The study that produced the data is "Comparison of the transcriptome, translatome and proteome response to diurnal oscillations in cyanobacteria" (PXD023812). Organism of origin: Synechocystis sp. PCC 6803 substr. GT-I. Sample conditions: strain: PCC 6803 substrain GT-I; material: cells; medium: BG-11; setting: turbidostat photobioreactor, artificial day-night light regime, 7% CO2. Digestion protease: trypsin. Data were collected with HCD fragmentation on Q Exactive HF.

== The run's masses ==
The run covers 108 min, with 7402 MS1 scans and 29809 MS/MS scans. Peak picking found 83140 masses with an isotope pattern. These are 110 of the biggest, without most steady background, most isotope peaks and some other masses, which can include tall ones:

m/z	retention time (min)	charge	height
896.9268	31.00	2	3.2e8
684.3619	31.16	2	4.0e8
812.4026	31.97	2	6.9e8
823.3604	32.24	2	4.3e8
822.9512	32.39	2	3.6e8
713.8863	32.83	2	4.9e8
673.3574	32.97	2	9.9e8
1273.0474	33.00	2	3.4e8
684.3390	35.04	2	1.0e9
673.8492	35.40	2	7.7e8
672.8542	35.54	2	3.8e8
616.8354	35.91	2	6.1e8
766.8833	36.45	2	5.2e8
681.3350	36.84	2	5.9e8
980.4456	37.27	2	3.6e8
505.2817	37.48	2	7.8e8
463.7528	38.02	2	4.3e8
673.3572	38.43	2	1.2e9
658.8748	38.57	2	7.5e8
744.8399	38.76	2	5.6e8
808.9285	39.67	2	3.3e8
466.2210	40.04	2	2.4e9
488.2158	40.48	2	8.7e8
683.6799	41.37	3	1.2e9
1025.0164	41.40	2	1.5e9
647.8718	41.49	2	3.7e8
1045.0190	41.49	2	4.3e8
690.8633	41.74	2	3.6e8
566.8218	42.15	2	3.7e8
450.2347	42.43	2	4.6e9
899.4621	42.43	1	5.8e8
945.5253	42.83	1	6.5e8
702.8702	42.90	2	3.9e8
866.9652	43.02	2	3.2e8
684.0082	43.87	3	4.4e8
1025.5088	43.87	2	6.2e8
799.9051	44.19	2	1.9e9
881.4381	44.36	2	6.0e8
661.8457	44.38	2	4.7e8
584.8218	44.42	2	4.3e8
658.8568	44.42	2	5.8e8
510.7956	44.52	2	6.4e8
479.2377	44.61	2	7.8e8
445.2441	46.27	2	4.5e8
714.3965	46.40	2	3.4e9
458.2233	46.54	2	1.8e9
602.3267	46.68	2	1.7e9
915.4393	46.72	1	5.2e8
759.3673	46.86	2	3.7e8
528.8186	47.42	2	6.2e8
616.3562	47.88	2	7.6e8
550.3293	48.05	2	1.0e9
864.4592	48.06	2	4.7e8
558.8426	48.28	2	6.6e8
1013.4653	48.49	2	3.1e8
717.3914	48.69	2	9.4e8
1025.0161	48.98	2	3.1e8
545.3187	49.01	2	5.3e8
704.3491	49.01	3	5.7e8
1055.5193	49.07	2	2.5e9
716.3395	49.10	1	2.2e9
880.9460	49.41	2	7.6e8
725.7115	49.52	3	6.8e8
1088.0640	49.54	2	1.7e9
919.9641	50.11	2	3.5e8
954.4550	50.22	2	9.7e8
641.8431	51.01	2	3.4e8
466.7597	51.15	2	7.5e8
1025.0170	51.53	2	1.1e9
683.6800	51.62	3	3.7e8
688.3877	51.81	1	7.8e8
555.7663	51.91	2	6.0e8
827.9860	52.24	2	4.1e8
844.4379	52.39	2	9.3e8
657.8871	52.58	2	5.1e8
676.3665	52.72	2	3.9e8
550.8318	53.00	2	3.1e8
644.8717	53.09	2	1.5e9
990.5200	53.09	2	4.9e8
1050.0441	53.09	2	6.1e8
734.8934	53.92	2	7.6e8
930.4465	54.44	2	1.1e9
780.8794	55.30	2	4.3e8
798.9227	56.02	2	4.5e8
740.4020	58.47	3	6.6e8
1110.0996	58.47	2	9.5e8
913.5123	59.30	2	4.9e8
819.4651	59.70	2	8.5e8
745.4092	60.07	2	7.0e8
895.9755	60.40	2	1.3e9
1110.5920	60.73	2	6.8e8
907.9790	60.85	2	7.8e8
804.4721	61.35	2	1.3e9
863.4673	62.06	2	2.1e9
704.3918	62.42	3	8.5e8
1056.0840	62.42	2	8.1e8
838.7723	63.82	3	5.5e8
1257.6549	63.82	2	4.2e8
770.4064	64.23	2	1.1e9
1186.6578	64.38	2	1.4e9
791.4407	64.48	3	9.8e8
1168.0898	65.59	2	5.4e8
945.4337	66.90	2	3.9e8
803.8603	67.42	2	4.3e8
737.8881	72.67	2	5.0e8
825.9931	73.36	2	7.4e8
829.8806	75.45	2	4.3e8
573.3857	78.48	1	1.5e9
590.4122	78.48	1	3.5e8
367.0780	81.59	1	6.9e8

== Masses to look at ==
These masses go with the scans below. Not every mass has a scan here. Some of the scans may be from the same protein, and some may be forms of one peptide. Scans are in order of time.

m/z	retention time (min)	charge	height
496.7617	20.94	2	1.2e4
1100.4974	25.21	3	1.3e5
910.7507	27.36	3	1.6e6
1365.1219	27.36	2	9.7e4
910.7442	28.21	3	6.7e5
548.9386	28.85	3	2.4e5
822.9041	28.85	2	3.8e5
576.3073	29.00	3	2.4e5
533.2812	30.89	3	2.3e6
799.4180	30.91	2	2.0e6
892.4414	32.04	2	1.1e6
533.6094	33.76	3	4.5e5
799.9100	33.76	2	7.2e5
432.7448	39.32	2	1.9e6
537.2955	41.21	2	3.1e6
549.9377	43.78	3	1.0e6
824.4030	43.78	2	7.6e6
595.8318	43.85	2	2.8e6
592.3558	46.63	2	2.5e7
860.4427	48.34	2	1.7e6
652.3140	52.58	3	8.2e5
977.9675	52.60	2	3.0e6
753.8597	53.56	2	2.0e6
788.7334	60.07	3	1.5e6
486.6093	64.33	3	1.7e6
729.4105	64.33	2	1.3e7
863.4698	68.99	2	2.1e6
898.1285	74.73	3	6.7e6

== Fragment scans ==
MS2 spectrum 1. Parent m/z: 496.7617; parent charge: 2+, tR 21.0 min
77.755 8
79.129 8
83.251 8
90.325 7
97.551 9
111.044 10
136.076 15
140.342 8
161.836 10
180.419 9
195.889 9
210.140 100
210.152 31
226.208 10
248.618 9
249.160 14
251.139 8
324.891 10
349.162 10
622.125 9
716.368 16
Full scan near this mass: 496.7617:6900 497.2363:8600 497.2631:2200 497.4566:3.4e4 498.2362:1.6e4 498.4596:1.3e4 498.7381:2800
Labelled peaks:
m/z 136.076: immonium Y
m/z 249.160: a2
m/z 716.368: y6
First choice: YLEQQGVR - weak
Source protein: N-acetylmuramoyl-L-alanine amidase (amiA, P73736), if the peptide is right

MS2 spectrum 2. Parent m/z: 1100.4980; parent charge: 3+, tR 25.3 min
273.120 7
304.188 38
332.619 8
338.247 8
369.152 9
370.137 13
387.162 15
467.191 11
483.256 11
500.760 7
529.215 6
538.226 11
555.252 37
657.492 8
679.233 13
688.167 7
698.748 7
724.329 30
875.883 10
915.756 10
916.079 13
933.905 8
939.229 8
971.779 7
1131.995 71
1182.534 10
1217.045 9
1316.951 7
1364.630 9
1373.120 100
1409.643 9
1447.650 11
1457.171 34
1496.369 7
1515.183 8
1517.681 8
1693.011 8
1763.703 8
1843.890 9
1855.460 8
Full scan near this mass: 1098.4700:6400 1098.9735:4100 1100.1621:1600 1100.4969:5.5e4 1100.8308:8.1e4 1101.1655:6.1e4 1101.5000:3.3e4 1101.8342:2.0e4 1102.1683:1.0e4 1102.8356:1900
Labelled peaks:
m/z 273.120: b4
m/z 369.152: b5-H2O
m/z 370.137: b5-NH3
m/z 387.162: b5
m/z 467.191: b6-NH3
m/z 483.256: int(PGSAAV)
m/z 538.226: b7-NH3
m/z 555.252: b7
m/z 724.329: y14++
m/z 875.883: y17++
m/z 1131.995: y22++
m/z 1217.045: y24++
m/z 1373.120: y28++
m/z 1447.650: y14
m/z 1457.171: y30++
First choice: SGGANPAPGSAAVPVSNN[Deamidated]TSN[Deamidated]SSPSSSGNRSPNDR - weak; or SGGANPAPGSAAVPVSN[Deamidated]NTSN[Deamidated]SSPSSSGNRSPNDR - very weak
The site of the modification is ambiguous.
Source protein: N-acetylmuramoyl-L-alanine amidase (amiA, P73736), if the peptide is right

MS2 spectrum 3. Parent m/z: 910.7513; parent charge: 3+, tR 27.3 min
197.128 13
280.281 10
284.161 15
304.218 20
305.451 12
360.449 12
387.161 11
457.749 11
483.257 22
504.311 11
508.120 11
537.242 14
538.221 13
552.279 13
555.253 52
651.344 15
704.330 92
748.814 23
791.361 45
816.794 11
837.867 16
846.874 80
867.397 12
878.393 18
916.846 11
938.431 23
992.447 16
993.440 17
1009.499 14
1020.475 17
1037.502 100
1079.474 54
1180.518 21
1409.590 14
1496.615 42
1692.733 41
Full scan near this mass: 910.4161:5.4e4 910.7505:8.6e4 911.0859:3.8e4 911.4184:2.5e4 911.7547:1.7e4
Labelled peaks:
m/z 197.128: int(VP)
m/z 284.161: int(PVS)
m/z 387.161: b5
m/z 483.257: int(PGSAAV)
m/z 537.242: b7-H2O
m/z 538.221: b7-NH3
m/z 555.253: b7
m/z 704.330: y7
m/z 748.814: y15++
m/z 791.361: y8
m/z 837.867: y17-H2O++
m/z 846.874: y17++
m/z 867.397: b11
m/z 878.393: y9
m/z 938.431: b12
m/z 992.447: y10
m/z 1009.499: a13
m/z 1020.475: b13-NH3
m/z 1037.502: b13
m/z 1079.474: y11
m/z 1180.518: y12
m/z 1409.590: y14
m/z 1496.615: y15
m/z 1692.733: y17
First choice: SGGANPAPGSAAVPVSN[Deamidated]NTSNSSPSSSGNR isolated at M+1 - weak; or SGGANPAPGSAAVPVSNN[Deamidated]TSNSSPSSSGNR isolated at M+1 - very weak
Source protein: N-acetylmuramoyl-L-alanine amidase (amiA, P73736)

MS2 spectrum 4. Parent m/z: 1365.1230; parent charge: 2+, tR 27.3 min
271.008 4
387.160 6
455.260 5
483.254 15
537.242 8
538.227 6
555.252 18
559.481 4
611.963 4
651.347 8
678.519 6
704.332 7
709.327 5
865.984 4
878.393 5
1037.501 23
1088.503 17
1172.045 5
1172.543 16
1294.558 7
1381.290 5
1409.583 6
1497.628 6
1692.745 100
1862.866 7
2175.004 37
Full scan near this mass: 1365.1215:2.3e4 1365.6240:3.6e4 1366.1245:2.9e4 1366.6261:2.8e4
Labelled peaks:
m/z 387.160: b5
m/z 483.254: int(PGSAAV)
m/z 537.242: b7-H2O
m/z 538.227: b7-NH3
m/z 555.252: b7
m/z 704.332: y7
m/z 709.327: b9
m/z 878.393: y9
m/z 1037.501: b13
m/z 1172.045: y25++
m/z 1294.558: y13
m/z 1409.583: y14
m/z 1692.745: y17
m/z 1862.866: y19
m/z 2175.004: y23
First choice: SGGANPAPGSAAVPVSN[Deamidated]NTSNSSPSSSGNR - moderate; or SGGANPAPGSAAVPVSNNTSN[Deamidated]SSPSSSGNR - very weak
The site of the modification is ambiguous.
Source protein: N-acetylmuramoyl-L-alanine amidase (amiA, P73736)

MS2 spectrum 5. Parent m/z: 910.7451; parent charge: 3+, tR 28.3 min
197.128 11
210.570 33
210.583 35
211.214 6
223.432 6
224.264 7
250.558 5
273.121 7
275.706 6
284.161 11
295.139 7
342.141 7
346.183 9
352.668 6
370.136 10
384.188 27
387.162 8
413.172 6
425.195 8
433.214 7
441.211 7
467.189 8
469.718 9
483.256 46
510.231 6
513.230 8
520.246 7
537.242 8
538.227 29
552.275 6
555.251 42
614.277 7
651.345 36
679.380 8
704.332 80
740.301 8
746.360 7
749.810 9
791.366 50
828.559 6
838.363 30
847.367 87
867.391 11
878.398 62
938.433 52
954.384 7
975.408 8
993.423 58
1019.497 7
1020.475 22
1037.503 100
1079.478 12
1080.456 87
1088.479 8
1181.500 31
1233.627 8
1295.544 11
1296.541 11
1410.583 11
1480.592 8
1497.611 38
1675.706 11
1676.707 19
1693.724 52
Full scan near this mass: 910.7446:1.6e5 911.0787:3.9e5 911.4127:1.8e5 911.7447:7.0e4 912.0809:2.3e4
Labelled peaks:
m/z 197.128: int(VP)
m/z 273.121: b4
m/z 284.161: int(PVS)
m/z 295.139: y6-H2O++
m/z 346.183: y3
m/z 352.668: y7++
m/z 370.136: b5-NH3
m/z 384.188: int(PGSAA)
m/z 387.162: b5
m/z 433.214: y4
m/z 467.189: b6-NH3
m/z 483.256: int(PGSAAV)
m/z 513.230: int(PVSN[Deamidated]N)
m/z 520.246: y5
m/z 537.242: b7-H2O
m/z 538.227: b7-NH3
m/z 555.251: b7
m/z 614.277: int(PVSN[Deamidated]NT)
m/z 704.332: y7
m/z 740.301: y15-H2O++
m/z 791.366: y8
m/z 838.363: y17-H2O++
m/z 847.367: y17++
m/z 867.391: b11
m/z 878.398: y9
m/z 938.433: b12
m/z 975.408: y10-H2O
m/z 993.423: y10
m/z 1019.497: b13-H2O
m/z 1020.475: b13-NH3
m/z 1037.503: b13
m/z 1079.478: y23-H2O++
m/z 1080.456: y11
m/z 1088.479: y23++
m/z 1181.500: y12
m/z 1233.627: b15
m/z 1295.544: y13
m/z 1296.541: y13 iso1
m/z 1410.583: y14
m/z 1480.592: y15-NH3
m/z 1497.611: y15
m/z 1675.706: y17-H2O
m/z 1676.707: y17-NH3
m/z 1693.724: y17
First choice: SGGANPAPGSAAVPVSN[Deamidated]NTSN[Deamidated]SSPSSSGNR - moderate; or SGGANPAPGSAAVPVSNN[Deamidated]TSN[Deamidated]SSPSSSGNR - very weak
The site of the modification is ambiguous.
Source protein: N-acetylmuramoyl-L-alanine amidase (amiA, P73736)

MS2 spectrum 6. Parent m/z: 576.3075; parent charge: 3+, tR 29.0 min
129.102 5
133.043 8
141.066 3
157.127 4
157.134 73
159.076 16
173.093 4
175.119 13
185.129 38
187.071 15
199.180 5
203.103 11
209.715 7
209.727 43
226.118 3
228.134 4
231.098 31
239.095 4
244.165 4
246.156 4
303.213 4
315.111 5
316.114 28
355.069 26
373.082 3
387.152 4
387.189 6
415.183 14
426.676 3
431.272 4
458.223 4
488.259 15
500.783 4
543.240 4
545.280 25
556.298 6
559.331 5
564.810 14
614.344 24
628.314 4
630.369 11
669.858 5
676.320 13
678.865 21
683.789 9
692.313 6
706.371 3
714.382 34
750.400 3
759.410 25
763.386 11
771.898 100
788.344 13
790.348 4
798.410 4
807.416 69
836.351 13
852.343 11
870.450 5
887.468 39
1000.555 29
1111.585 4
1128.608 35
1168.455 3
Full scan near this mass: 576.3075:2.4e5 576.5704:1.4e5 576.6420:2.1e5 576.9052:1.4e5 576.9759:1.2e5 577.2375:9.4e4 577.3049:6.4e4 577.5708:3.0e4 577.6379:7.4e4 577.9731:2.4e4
Labelled peaks:
m/z 129.102: y1-H2O
m/z 157.134: a2
m/z 159.076: int(AN[Deamidated]-CO)
m/z 185.129: b2
m/z 187.071: int(AN[Deamidated])
m/z 228.134: int(VQ)
m/z 303.213: y2
m/z 316.114: int(N[Deamidated]AE)
m/z 387.152: int(AN[Deamidated]AE)
m/z 415.183: int(N[Deamidated]AEV)
m/z 431.272: y3
m/z 500.783: y8++
m/z 556.298: y9-NH3++
m/z 559.331: y4
m/z 564.810: y9++
m/z 614.344: y10++
m/z 630.369: y5
m/z 669.858: y11-H2O++
m/z 678.865: y11++
m/z 714.382: y12++
m/z 759.410: y6
m/z 763.386: y13-NH3++
m/z 771.898: y13++
m/z 798.410: y14-H2O++
m/z 807.416: y14++
m/z 870.450: y7-NH3
m/z 887.468: y7
m/z 1000.555: y8
m/z 1111.585: y9-NH3
m/z 1128.608: y9
First choice: LAN[Deamidated]AEVQLQEAQQRK - strong
Source protein: Slr1276 protein (slr1276, P74188)

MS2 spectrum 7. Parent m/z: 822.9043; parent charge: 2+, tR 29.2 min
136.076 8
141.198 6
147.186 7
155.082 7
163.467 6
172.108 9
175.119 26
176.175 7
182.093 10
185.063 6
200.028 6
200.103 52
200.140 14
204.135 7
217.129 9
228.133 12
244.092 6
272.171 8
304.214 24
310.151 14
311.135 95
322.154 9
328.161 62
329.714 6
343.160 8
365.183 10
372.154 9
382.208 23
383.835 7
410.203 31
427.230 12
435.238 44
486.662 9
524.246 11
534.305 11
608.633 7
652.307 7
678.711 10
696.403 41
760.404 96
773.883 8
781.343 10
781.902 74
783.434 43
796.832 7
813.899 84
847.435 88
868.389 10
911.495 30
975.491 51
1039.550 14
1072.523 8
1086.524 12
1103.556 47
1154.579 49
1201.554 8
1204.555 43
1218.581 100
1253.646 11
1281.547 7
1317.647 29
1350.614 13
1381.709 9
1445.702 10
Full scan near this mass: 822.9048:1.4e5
Labelled peaks:
m/z 172.108: a2
m/z 175.119: y1
m/z 182.093: b2-H2O
m/z 200.103: b2
m/z 200.140: int(QV-CO)
m/z 228.133: int(QV)
m/z 244.092: int(DQ)
m/z 310.151: b3-H2O
m/z 311.135: b3-NH3
m/z 322.154: y2
m/z 328.161: b3
m/z 343.160: int(QVD)
m/z 372.154: int(DQQ)
m/z 410.203: b4-NH3
m/z 427.230: b4
m/z 435.238: y3
m/z 524.246: b5-H2O
m/z 534.305: y4
m/z 652.307: b6-H2O
m/z 696.403: y6-CH4SO
m/z 760.404: y6
m/z 781.343: b7-NH3
m/z 783.434: y7-CH4SO
m/z 813.899: parent-H2O++
m/z 847.435: y7
m/z 911.495: y8-CH4SO
m/z 975.491: y8
m/z 1039.550: y9-CH4SO
m/z 1086.524: y9-NH3
m/z 1103.556: y9
m/z 1154.579: y10-CH4SO
m/z 1201.554: y10-NH3
m/z 1218.581: y10
m/z 1253.646: y11-CH4SO
m/z 1317.647: y11
m/z 1381.709: y12-CH4SO
m/z 1445.702: y12
First choice: QAQVDQQSPEVLM[Oxidation]R - very strong
Source protein: Slr1276 protein (slr1276, P74188)

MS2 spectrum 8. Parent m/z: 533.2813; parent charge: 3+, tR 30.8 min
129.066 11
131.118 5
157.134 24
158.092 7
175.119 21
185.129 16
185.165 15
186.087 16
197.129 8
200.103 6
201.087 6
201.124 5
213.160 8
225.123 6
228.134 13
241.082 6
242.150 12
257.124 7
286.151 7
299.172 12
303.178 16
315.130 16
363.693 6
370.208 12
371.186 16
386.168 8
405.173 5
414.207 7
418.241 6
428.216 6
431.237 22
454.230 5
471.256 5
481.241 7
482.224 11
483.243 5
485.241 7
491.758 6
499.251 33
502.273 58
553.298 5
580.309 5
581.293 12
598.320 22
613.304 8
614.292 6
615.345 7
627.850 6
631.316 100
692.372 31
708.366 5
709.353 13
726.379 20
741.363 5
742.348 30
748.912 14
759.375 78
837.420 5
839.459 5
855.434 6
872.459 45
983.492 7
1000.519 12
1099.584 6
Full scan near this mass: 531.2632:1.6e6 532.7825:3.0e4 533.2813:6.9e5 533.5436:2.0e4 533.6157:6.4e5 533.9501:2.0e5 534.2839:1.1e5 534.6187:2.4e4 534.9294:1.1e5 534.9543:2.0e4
Labelled peaks:
m/z 157.134: a2
m/z 158.092: y1-NH3
m/z 175.119: y1
m/z 185.129: b2
m/z 186.087: int(AN)
m/z 200.103: int(AQ)
m/z 201.087: int(AE)
m/z 228.134: int(VQ)
m/z 242.150: int(QL)
m/z 257.124: int(QQ)
m/z 286.151: y2-NH3
m/z 299.172: b3
m/z 303.178: y2
m/z 315.130: int(NAE)
m/z 370.208: b4
m/z 371.186: y6-H2O++
m/z 386.168: int(ANAE)
m/z 414.207: y3-NH3
m/z 428.216: y7-NH3++
m/z 431.237: y3
m/z 471.256: a5
m/z 481.241: b5-H2O
m/z 482.224: b5-NH3
m/z 491.758: y8-H2O++
m/z 499.251: b5
m/z 502.273: y4
m/z 580.309: b6-H2O
m/z 581.293: b6-NH3
m/z 598.320: b6
m/z 613.304: y5-H2O
m/z 614.292: y5-NH3
m/z 631.316: y5
m/z 708.366: b7-H2O
m/z 709.353: b7-NH3
m/z 726.379: b7
m/z 741.363: y6-H2O
m/z 742.348: y6-NH3
m/z 759.375: y6
m/z 839.459: b8
m/z 855.434: y7-NH3
m/z 872.459: y7
m/z 983.492: y8-NH3
m/z 1000.519: y8
m/z 1099.584: y9
First choice: LANAEVQLQEAQQR - very strong
Source protein: Slr1276 protein (slr1276, P74188)

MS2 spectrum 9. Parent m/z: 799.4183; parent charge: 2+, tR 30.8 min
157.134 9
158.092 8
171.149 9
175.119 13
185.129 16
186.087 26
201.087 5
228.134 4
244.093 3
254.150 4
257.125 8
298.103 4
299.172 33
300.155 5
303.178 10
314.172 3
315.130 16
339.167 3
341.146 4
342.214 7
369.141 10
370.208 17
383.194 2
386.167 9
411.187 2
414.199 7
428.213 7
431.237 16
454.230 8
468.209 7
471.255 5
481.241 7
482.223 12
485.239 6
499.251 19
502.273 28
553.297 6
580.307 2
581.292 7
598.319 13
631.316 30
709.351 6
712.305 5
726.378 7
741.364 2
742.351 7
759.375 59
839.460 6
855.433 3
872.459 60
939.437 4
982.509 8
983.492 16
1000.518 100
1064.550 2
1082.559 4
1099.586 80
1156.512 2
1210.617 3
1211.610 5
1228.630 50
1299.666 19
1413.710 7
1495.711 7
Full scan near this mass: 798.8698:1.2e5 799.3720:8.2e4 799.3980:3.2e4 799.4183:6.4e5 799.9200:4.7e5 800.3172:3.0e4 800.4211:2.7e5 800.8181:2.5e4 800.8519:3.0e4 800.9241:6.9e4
Same neutral mass as scan 8, at another charge and at about the same time. Shared peaks include that scan's y2, y3, y4, y5, y6, y7, y8 and y9.
Labelled peaks:
m/z 157.134: a2
m/z 158.092: y1-NH3
m/z 175.119: y1
m/z 185.129: b2
m/z 186.087: int(AN)
m/z 201.087: int(AE)
m/z 228.134: int(VQ)
m/z 257.125: int(QQ)
m/z 299.172: b3
m/z 300.155: int(AEV)
m/z 303.178: y2
m/z 315.130: int(NAE)
m/z 342.214: a4
m/z 370.208: b4
m/z 386.167: int(ANAE)
m/z 414.199: int(NAEV)
m/z 428.213: int(AEVQ)
m/z 431.237: y3
m/z 471.255: a5
m/z 481.241: b5-H2O
m/z 482.223: b5-NH3
m/z 499.251: b5
m/z 502.273: y4
m/z 580.307: b6-H2O
m/z 581.292: b6-NH3
m/z 598.319: b6
m/z 631.316: y5
m/z 709.351: b7-NH3
m/z 726.378: b7
m/z 741.364: y6-H2O
m/z 742.351: y6-NH3
m/z 759.375: y6
m/z 839.460: b8
m/z 855.433: y7-NH3
m/z 872.459: y7
m/z 982.509: y8-H2O
m/z 983.492: y8-NH3
m/z 1000.518: y8
m/z 1082.559: y9-NH3
m/z 1099.586: y9
m/z 1210.617: y10-H2O
m/z 1211.610: y10-NH3
m/z 1228.630: y10
m/z 1299.666: y11
m/z 1413.710: y12
First choice: LANAEVQLQEAQQR - very strong
Source protein: Slr1276 protein (slr1276, P74188)

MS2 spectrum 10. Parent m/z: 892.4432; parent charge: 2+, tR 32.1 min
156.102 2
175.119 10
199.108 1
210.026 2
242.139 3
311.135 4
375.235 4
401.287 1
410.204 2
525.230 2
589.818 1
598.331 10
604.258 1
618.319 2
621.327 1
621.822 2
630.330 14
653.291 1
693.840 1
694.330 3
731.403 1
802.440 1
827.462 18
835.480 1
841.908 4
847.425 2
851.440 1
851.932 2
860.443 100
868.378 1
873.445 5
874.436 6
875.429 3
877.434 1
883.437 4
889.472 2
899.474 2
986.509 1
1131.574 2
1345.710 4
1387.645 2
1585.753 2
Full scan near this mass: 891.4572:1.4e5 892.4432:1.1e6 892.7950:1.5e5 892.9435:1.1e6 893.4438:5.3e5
Labelled peaks:
m/z 175.119: y1
m/z 311.135: b3
m/z 410.204: b4
m/z 525.230: b5
m/z 598.331: y10-CH4SO++
m/z 621.327: y10-H2O++
m/z 621.822: y10-NH3++
m/z 630.330: y10++
m/z 653.291: b6
m/z 860.443: parent-CH4SO++
m/z 868.378: b8
m/z 883.437: parent-H2O++
m/z 899.474: y7-NH3
m/z 986.509: y8-NH3
First choice: [Gln->pyro-Glu]-QAQVDQQSPEVLM[Oxidation]RR - strong
Source protein: Slr1276 protein (slr1276, P74188)

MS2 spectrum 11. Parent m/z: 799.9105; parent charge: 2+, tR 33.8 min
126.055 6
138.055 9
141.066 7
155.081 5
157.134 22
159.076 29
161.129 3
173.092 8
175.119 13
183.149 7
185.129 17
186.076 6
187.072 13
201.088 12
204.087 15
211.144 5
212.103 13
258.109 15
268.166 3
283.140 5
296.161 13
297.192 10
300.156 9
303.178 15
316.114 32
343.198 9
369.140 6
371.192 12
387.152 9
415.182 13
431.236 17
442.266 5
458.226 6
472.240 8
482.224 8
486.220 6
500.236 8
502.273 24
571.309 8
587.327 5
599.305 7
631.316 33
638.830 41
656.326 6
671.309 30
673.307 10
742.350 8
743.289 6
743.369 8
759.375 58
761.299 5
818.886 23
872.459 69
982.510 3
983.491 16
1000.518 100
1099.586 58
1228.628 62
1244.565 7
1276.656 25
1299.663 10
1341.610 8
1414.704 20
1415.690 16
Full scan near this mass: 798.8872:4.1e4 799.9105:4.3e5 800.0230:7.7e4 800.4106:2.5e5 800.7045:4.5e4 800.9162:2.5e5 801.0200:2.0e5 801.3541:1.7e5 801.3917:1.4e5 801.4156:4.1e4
Relative to scan 8, this peptide measures about 0.98 Da heavier. The peaks in common include that scan's y2, y3, y4, y5, y6, y7, y8 and y9. Shifted by that mass: that scan's b3 to 300.156, b4 to 371.192, b5 to 500.236, b6 to 599.305.
Labelled peaks:
m/z 157.134: a2
m/z 159.076: int(AN[Deamidated]-CO)
m/z 173.092: int(AE-CO)
m/z 175.119: y1
m/z 185.129: b2
m/z 187.072: int(AN[Deamidated])
m/z 201.088: int(AE)
m/z 258.109: int(QE)
m/z 300.156: b3
m/z 303.178: y2
m/z 316.114: int(N[Deamidated]AE)
m/z 343.198: a4
m/z 371.192: b4
m/z 387.152: int(AN[Deamidated]AE)
m/z 415.182: int(N[Deamidated]AEV)
m/z 431.236: y3
m/z 472.240: a5
m/z 482.224: b5-H2O
m/z 500.236: b5
m/z 502.273: y4
m/z 571.309: a6
m/z 599.305: b6
m/z 631.316: y5
m/z 742.350: y6-NH3
m/z 743.369: y13++
m/z 759.375: y6
m/z 872.459: y7
m/z 982.510: y8-H2O
m/z 983.491: y8-NH3
m/z 1000.518: y8
m/z 1099.586: y9
m/z 1228.628: y10
m/z 1299.663: y11
m/z 1414.704: y12
First choice: LAN[Deamidated]AEVQLQEAQQR - very strong
Source protein: Slr1276 protein (slr1276, P74188)

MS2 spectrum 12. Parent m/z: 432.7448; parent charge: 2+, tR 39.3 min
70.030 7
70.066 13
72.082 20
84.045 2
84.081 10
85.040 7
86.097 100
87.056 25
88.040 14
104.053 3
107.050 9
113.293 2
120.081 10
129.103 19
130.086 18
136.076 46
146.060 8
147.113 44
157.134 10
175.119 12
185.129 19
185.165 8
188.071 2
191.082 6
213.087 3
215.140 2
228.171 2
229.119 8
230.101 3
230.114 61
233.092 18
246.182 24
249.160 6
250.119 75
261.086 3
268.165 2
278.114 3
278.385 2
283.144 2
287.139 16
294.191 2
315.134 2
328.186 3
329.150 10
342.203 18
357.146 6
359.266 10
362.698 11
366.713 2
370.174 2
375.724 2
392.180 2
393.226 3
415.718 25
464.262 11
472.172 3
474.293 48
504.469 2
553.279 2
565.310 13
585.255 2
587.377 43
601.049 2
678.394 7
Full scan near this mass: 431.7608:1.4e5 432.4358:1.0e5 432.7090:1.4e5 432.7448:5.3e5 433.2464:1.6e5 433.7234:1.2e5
Labelled peaks:
m/z 72.082: immonium V
m/z 84.081: immonium K-NH3
m/z 86.097: immonium L/I
m/z 87.056: a1
m/z 88.040: immonium D
m/z 129.103: y1-H2O
m/z 130.086: y1-NH3
m/z 136.076: immonium Y
m/z 147.113: y1
m/z 228.171: y2-H2O
m/z 229.119: int(LD)
m/z 246.182: y2
m/z 250.119: a2
m/z 261.086: b2-NH3
m/z 278.114: b2
m/z 294.191: y5++
m/z 328.186: int(DIV)
m/z 342.203: int(LDI)
m/z 359.266: y3
m/z 375.724: y6++
m/z 392.180: int(YLD)
m/z 474.293: y4
m/z 587.377: y5
First choice: NYLDIVK - very strong
Source protein: Sll0744 protein (sll0744, Q55989)

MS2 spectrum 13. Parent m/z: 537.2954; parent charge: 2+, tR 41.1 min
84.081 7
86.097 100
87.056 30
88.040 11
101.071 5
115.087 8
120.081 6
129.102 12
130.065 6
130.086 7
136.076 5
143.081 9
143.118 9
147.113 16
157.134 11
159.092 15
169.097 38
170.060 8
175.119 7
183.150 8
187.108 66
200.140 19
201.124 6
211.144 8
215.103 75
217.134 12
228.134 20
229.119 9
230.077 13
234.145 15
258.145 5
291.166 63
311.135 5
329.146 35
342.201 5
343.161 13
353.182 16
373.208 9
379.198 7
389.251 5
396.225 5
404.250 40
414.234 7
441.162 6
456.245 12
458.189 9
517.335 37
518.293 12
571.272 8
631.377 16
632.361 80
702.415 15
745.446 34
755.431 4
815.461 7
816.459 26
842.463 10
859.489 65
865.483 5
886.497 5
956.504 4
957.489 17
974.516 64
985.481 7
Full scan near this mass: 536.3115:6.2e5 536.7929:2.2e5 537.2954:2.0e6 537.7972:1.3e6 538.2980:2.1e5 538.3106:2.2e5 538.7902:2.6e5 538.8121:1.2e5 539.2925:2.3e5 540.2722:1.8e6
Labelled peaks: none made
First choice: not identified

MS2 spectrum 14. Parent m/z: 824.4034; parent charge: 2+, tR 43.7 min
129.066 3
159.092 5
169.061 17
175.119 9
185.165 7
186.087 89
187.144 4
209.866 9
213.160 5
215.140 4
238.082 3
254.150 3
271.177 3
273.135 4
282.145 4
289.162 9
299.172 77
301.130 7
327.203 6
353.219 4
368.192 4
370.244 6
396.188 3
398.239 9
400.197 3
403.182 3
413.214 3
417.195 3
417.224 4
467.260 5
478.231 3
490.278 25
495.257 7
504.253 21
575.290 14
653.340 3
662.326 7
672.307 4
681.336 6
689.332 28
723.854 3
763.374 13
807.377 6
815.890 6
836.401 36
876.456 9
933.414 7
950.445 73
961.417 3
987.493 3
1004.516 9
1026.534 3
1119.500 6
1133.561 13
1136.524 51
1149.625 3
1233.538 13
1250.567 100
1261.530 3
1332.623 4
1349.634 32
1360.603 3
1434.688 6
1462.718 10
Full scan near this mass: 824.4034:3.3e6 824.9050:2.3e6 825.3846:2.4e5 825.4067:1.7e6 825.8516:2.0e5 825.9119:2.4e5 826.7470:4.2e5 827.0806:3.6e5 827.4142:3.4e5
Labelled peaks:
m/z 159.092: immonium W
m/z 169.061: b2-NH3
m/z 175.119: y1
m/z 185.165: int(LV-CO)
m/z 186.087: b2
m/z 213.160: int(LV)
m/z 271.177: a3
m/z 273.135: int(NW-CO)
m/z 282.145: b3-NH3
m/z 289.162: y2
m/z 299.172: b3
m/z 301.130: int(NW)
m/z 327.203: int(LVN)
m/z 370.244: a4
m/z 398.239: b4
m/z 400.197: y3-NH3
m/z 417.224: y3
m/z 495.257: b5-NH3
m/z 504.253: y4
m/z 575.290: y5
m/z 672.307: y6-NH3
m/z 681.336: b6-NH3
m/z 689.332: y6
m/z 815.890: parent-NH3++
m/z 836.401: y7
m/z 933.414: y8-NH3
m/z 950.445: y8
m/z 1119.500: y9-NH3
m/z 1136.524: y9
m/z 1233.538: y10-NH3
m/z 1250.567: y10
m/z 1349.634: y11
m/z 1462.718: y12
First choice: GQLVNWNFNASQNR - very strong
Source protein: N-acetylmuramoyl-L-alanine amidase (amiA, P73736)

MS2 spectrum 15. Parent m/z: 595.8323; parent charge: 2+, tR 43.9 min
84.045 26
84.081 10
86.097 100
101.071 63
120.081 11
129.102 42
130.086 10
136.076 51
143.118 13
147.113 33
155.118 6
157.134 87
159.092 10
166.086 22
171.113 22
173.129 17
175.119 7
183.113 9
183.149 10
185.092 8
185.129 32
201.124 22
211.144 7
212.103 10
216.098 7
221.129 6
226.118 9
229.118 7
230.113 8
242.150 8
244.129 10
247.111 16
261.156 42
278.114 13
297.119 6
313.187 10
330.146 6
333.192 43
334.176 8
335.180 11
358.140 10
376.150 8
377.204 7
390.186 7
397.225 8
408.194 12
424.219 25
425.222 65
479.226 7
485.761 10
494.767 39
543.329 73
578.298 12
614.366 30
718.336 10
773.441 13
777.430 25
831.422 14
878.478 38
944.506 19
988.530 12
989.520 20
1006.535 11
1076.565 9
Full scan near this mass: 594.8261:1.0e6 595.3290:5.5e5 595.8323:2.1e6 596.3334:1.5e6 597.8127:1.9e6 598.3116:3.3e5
Labelled peaks:
m/z 84.045: immonium Q-NH3
m/z 84.081: immonium K-NH3
m/z 86.097: immonium L/I
m/z 101.071: immonium Q
m/z 129.102: y1-H2O
m/z 130.086: y1-NH3
m/z 136.076: immonium Y
m/z 147.113: y1
m/z 157.134: a2
m/z 159.092: immonium W
m/z 183.149: int(PI-CO)
m/z 185.129: b2
m/z 211.144: int(PI)
m/z 212.103: int(QT-H2O)
m/z 230.113: int(QT)
m/z 242.150: int(LQ)
m/z 313.187: b3
m/z 333.192: y2
m/z 397.225: int(PIW)
m/z 494.767: y8-H2O++
m/z 543.329: y4
m/z 614.366: y5
m/z 777.430: y6
m/z 878.478: y7
m/z 988.530: y8-H2O
m/z 1006.535: y8
First choice: ALQTYAPIWK - very strong
Source protein: Sll0744 protein (sll0744, Q55989)

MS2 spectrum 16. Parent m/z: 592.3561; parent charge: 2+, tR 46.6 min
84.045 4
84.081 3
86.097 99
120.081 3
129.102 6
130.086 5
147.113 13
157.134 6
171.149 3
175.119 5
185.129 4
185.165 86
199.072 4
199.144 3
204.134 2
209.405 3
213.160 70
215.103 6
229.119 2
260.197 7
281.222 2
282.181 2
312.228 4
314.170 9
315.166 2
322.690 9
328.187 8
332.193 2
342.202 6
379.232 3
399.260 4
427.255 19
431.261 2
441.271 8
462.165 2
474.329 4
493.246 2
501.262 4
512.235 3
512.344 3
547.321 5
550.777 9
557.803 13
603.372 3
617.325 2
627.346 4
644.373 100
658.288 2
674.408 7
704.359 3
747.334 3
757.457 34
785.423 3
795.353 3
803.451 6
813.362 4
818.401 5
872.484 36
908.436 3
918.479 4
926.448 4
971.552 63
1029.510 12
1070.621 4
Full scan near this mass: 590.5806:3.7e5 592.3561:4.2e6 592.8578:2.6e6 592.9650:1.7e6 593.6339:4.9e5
Labelled peaks:
m/z 86.097: immonium L/I
m/z 171.149: int(VV-CO)
m/z 175.119: y1
m/z 185.165: a2
m/z 199.144: int(VV)
m/z 213.160: b2
m/z 215.103: int(VD)
m/z 229.119: int(DL)
m/z 312.228: b3
m/z 314.170: int(VVD)
m/z 322.690: y6++
m/z 328.187: int(VDL)
m/z 379.232: y7++
m/z 399.260: a4
m/z 427.255: b4
m/z 547.321: y5
m/z 627.346: y6-NH3
m/z 644.373: y6
m/z 757.457: y7
m/z 872.484: y8
m/z 971.552: y9
m/z 1070.621: y10
First choice: IVVDLPGTTLR - very strong
Source protein: N-acetylmuramoyl-L-alanine amidase (amiA, P73736)

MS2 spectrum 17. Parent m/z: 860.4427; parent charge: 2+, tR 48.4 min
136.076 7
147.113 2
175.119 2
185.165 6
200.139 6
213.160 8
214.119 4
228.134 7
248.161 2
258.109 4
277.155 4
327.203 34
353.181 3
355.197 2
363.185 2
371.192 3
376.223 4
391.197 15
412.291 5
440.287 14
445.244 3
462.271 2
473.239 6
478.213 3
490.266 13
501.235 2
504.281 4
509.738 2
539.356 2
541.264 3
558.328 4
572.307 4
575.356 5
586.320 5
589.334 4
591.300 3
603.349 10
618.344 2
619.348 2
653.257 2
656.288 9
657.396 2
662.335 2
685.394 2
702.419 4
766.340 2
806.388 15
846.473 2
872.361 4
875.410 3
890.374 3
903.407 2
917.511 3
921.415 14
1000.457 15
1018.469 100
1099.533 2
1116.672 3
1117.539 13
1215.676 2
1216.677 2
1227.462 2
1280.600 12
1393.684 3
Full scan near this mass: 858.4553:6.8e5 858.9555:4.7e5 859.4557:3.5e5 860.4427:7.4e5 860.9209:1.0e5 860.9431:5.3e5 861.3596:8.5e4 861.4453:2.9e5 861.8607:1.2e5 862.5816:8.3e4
Labelled peaks:
m/z 136.076: immonium Y
m/z 147.113: y1
m/z 185.165: a2
m/z 200.139: int(NL-CO)
m/z 213.160: b2
m/z 214.119: int(VN)
m/z 228.134: int(NL)
m/z 277.155: int(LY)
m/z 327.203: b3
m/z 363.185: y3
m/z 376.223: int(LYV)
m/z 391.197: int(NLY)
m/z 412.291: a4
m/z 440.287: b4
m/z 478.213: y4
m/z 490.266: int(VNLY)
m/z 509.738: y10++
m/z 541.264: int(PN[Deamidated]GSAL)
m/z 575.356: a5
m/z 586.320: b5-NH3
m/z 591.300: y5
m/z 603.349: b5
m/z 662.335: y6
m/z 685.394: b6-NH3
m/z 702.419: b6
m/z 806.388: y8
m/z 903.407: y9-H2O
m/z 921.415: y9
m/z 1000.457: y10-H2O
m/z 1018.469: y10
m/z 1099.533: y11-H2O
m/z 1117.539: y11
m/z 1280.600: y12
m/z 1393.684: y13
First choice: IVNLYVPN[Deamidated]GSALDSEK - very strong
Source protein: Exodeoxyribonuclease III (xthA, P74492)

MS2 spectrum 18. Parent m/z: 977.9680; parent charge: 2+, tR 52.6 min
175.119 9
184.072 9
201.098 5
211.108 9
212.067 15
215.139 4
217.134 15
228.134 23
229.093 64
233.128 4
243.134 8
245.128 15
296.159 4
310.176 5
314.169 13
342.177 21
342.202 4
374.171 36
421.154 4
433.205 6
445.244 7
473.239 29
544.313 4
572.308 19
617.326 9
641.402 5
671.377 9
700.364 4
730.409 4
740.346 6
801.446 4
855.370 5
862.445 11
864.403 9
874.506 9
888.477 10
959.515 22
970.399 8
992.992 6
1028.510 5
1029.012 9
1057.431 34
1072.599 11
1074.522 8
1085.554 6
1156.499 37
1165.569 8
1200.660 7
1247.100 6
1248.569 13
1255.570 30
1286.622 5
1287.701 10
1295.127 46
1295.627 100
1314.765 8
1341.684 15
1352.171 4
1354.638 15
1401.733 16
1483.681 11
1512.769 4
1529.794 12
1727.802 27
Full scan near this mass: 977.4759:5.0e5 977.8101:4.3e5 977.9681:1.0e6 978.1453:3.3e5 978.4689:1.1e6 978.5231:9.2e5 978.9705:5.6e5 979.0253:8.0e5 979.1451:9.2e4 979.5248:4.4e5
Labelled peaks:
m/z 211.108: b2-NH3
m/z 228.134: b2
m/z 310.176: y2
m/z 374.171: int(PFE)
m/z 473.239: int(PFEV)
m/z 572.308: int(PFEVV)
m/z 671.377: int(PFEVVV)
m/z 700.364: b6
m/z 740.346: y6
m/z 855.370: y7
m/z 864.403: y15++
m/z 970.399: y8
m/z 1057.431: y9
m/z 1156.499: y10
m/z 1255.570: y11
m/z 1354.638: y12
m/z 1483.681: y13
m/z 1727.802: y15
First choice: VQPFEVVVSDDSDDLYK - very strong
Source protein: Slr1070 protein (slr1070, P72906)
Probable co-eluting peptide: ELAIQNSQIASAIALEER, charge 2, m/z 978.52; its peaks: y1 175.119, b2 243.134, b3 314.169, y3 433.205, y5 617.326, y6 730.409, y7 801.446, y8 888.477, y9 959.515, y10 1072.599, y11 1200.660, y13 1401.733, y14 1529.794

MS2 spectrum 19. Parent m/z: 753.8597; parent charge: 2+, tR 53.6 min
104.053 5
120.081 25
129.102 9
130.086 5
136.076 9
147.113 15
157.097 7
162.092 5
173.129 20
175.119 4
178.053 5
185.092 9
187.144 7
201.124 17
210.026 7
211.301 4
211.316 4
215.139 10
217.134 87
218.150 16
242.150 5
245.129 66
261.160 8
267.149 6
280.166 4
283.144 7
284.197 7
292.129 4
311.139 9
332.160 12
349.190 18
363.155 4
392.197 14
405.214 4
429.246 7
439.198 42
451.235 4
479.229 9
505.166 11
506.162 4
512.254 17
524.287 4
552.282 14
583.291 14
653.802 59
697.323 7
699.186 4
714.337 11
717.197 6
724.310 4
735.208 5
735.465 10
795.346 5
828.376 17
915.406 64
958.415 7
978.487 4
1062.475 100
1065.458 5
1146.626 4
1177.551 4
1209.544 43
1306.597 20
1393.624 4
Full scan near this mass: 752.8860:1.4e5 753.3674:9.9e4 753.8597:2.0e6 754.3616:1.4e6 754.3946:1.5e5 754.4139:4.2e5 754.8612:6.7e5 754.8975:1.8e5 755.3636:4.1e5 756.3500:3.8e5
Labelled peaks:
m/z 104.053: immonium M
m/z 120.081: immonium F
m/z 129.102: y1-H2O
m/z 130.086: y1-NH3
m/z 136.076: immonium Y
m/z 147.113: y1
m/z 157.097: int(SP-CO)
m/z 173.129: a2
m/z 185.092: int(SP)
m/z 201.124: b2
m/z 217.134: int(PF-CO)
m/z 218.150: y2
m/z 245.129: int(PF)
m/z 280.166: b3-H2O
m/z 332.160: y3-NH3
m/z 349.190: y3
m/z 392.197: int(PFF)
m/z 479.229: int(SPFF)
m/z 512.254: y4
m/z 583.291: y5
m/z 653.802: y11++
m/z 697.323: y12++
m/z 714.337: y6
m/z 724.310: int(PFFSNM)
m/z 828.376: y7
m/z 915.406: y8
m/z 1062.475: y9
m/z 1209.544: y10
m/z 1306.597: y11
m/z 1393.624: y12
First choice: ISPFFSNMAYMAK - very strong
Source protein: Sll0744 protein (sll0744, Q55989)

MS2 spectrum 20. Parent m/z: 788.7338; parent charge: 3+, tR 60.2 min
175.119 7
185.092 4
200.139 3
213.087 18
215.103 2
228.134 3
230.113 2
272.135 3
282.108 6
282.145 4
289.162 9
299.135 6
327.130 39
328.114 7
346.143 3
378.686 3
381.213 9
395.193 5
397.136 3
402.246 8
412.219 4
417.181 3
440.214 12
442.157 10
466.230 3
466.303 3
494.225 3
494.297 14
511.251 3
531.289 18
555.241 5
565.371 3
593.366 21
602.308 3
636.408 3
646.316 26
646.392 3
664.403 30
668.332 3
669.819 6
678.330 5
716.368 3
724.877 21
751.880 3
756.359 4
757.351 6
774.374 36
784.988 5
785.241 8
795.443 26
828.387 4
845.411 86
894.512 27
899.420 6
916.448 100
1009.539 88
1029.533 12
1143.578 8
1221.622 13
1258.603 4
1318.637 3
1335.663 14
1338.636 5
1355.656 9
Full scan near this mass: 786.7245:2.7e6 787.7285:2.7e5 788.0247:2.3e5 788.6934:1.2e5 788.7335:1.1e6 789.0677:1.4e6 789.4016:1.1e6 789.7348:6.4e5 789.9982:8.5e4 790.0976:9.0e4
Labelled peaks: none made
First choice: no peptide assigned

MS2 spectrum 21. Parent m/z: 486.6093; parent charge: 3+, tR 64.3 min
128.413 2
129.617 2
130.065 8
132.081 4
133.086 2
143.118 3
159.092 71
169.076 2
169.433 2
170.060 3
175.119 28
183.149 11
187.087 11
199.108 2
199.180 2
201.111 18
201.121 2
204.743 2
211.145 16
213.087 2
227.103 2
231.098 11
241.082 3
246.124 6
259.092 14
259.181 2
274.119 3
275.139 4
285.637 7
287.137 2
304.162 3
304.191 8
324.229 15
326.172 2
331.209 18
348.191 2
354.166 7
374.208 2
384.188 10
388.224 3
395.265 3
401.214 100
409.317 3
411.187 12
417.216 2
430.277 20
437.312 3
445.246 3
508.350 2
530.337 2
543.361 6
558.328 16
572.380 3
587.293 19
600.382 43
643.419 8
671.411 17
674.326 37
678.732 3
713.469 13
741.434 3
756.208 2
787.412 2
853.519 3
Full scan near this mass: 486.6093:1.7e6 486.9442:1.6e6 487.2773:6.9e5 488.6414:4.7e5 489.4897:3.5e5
Labelled peaks:
m/z 159.092: immonium W
m/z 175.119: y1
m/z 183.149: a2
m/z 199.108: int(PE-CO)
m/z 201.111: y3++
m/z 211.145: b2
m/z 227.103: int(PE)
m/z 246.124: int(SW-CO)
m/z 274.119: int(SW)
m/z 285.637: y4-NH3++
m/z 287.137: y2-NH3
m/z 304.162: y2
m/z 324.229: b3
m/z 348.191: int(LYA)
m/z 384.188: y3-NH3
m/z 401.214: y3
m/z 409.317: a4
m/z 437.312: b4
m/z 558.328: int(PLLYA)
m/z 572.380: a5
m/z 587.293: y4
m/z 600.382: b5
m/z 643.419: a6
m/z 671.411: b6
m/z 674.326: y5
m/z 787.412: y6
m/z 853.519: b8-H2O
First choice: LPLLYALSWPER - very strong
Source protein: 1-deoxy-D-xylulose 5-phosphate reductoisomerase (dxr, Q55663)

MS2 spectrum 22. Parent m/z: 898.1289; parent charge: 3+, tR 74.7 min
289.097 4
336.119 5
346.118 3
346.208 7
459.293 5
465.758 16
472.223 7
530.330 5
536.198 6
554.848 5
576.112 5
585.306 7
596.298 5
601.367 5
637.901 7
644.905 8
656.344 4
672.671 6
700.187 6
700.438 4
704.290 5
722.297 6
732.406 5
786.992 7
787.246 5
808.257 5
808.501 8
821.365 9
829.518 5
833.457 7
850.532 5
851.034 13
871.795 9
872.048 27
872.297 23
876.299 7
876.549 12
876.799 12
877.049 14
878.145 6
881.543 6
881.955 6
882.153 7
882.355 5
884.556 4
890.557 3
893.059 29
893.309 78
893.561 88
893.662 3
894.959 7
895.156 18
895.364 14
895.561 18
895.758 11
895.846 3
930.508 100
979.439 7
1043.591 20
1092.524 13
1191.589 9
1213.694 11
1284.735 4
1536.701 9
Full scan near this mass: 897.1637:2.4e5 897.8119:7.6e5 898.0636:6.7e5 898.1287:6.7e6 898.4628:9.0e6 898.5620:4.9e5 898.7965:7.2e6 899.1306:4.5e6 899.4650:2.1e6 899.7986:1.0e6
Labelled peaks:
m/z 289.097: int(GC[Carbamidomethyl]A)
m/z 336.119: b3
m/z 346.118: int(GC[Carbamidomethyl]AG)
m/z 346.208: y4
m/z 459.293: y5
m/z 465.758: y10++
m/z 472.223: int(PTMAA)
m/z 530.330: y6
m/z 536.198: b5
m/z 585.306: int(PTMAAI)
m/z 601.367: y7
m/z 704.290: b7-H2O
m/z 722.297: b7
m/z 732.406: y8
m/z 821.365: b8
m/z 833.457: y9
m/z 930.508: y10
m/z 979.439: b10
m/z 1043.591: y11
m/z 1092.524: b11
m/z 1191.589: b12
m/z 1213.694: y13
m/z 1284.735: y14
m/z 1536.701: b16
First choice: YGDAESVVTGIVGC[Carbamidomethyl]AGLLPTMAAIAAGK - very strong
Source protein: 1-deoxy-D-xylulose 5-phosphate reductoisomerase (dxr, Q55663)

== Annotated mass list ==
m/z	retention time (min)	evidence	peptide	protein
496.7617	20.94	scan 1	YLEQQGVR (uncertain)	amiA, if the peptide is right
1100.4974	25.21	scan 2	SGGANPAPGSAAVPVSNN[Deamidated]TSN[Deamidated]SSPSSSGNRSPNDR (only a guess)	amiA, if the peptide is right
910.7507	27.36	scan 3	SGGANPAPGSAAVPVSN[Deamidated]NTSNSSPSSSGNR isolated at M+1 (uncertain)	amiA
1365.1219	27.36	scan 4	SGGANPAPGSAAVPVSN[Deamidated]NTSNSSPSSSGNR (site uncertain)	amiA
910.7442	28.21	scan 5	SGGANPAPGSAAVPVSN[Deamidated]NTSN[Deamidated]SSPSSSGNR (site uncertain)	amiA
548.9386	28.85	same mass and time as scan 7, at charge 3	QAQVDQQSPEVLM[Oxidation]R	Slr1276 protein (P74188)
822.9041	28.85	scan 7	QAQVDQQSPEVLM[Oxidation]R	Slr1276 protein (P74188)
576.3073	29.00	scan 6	LAN[Deamidated]AEVQLQEAQQRK	Slr1276 protein (P74188)
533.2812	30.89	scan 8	LANAEVQLQEAQQR	Slr1276 protein (P74188)
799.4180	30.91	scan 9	LANAEVQLQEAQQR	Slr1276 protein (P74188)
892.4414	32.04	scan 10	[Gln->pyro-Glu]-QAQVDQQSPEVLM[Oxidation]RR	Slr1276 protein (P74188)
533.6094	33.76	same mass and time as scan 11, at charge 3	LAN[Deamidated]AEVQLQEAQQR	Slr1276 protein (P74188)
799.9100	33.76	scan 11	LAN[Deamidated]AEVQLQEAQQR	Slr1276 protein (P74188)
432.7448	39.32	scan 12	NYLDIVK	Sll0744 protein (Q55989)
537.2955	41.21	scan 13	not assigned	-
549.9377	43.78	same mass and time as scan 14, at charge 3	GQLVNWNFNASQNR	amiA
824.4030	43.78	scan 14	GQLVNWNFNASQNR	amiA
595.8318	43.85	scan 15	ALQTYAPIWK	Sll0744 protein (Q55989)
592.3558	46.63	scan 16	IVVDLPGTTLR	amiA
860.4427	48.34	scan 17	IVNLYVPN[Deamidated]GSALDSEK	xthA
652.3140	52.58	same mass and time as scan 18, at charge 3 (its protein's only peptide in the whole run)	VQPFEVVVSDDSDDLYK	Slr1070 protein (P72906) (rests on one peptide)
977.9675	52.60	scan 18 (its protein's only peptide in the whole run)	VQPFEVVVSDDSDDLYK	Slr1070 protein (P72906) (rests on one peptide)
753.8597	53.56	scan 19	ISPFFSNMAYMAK	Sll0744 protein (Q55989)
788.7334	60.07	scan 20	not assigned	-
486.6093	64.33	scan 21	LPLLYALSWPER	dxr
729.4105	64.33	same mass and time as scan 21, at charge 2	LPLLYALSWPER	dxr
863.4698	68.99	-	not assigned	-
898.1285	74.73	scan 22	YGDAESVVTGIVGC[Carbamidomethyl]AGLLPTMAAIAAGK	dxr

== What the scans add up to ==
- Scans 3, 4, 5, 14 and 16: 3 peptides of N-acetylmuramoyl-L-alanine amidase (amiA, P73736). These scans cover residues 24-37, 59-69 and 268-297 of its 649 residues. Scans 1 and 2 may belong here too.
- Scans 6, 7, 8, 9, 10 and 11: 4 peptides of Slr1276 protein (slr1276, P74188). These scans cover residues 76-105 of its 275 residues.
- Scans 12, 15 and 19: 3 peptides of Sll0744 protein (sll0744, Q55989). These scans cover residues 153-159, 173-185 and 325-334 of its 343 residues.
- Scans 21 and 22: 2 peptides of 1-deoxy-D-xylulose 5-phosphate reductoisomerase (dxr, Q55663). These scans cover residues 93-120 and 270-281 of its 394 residues.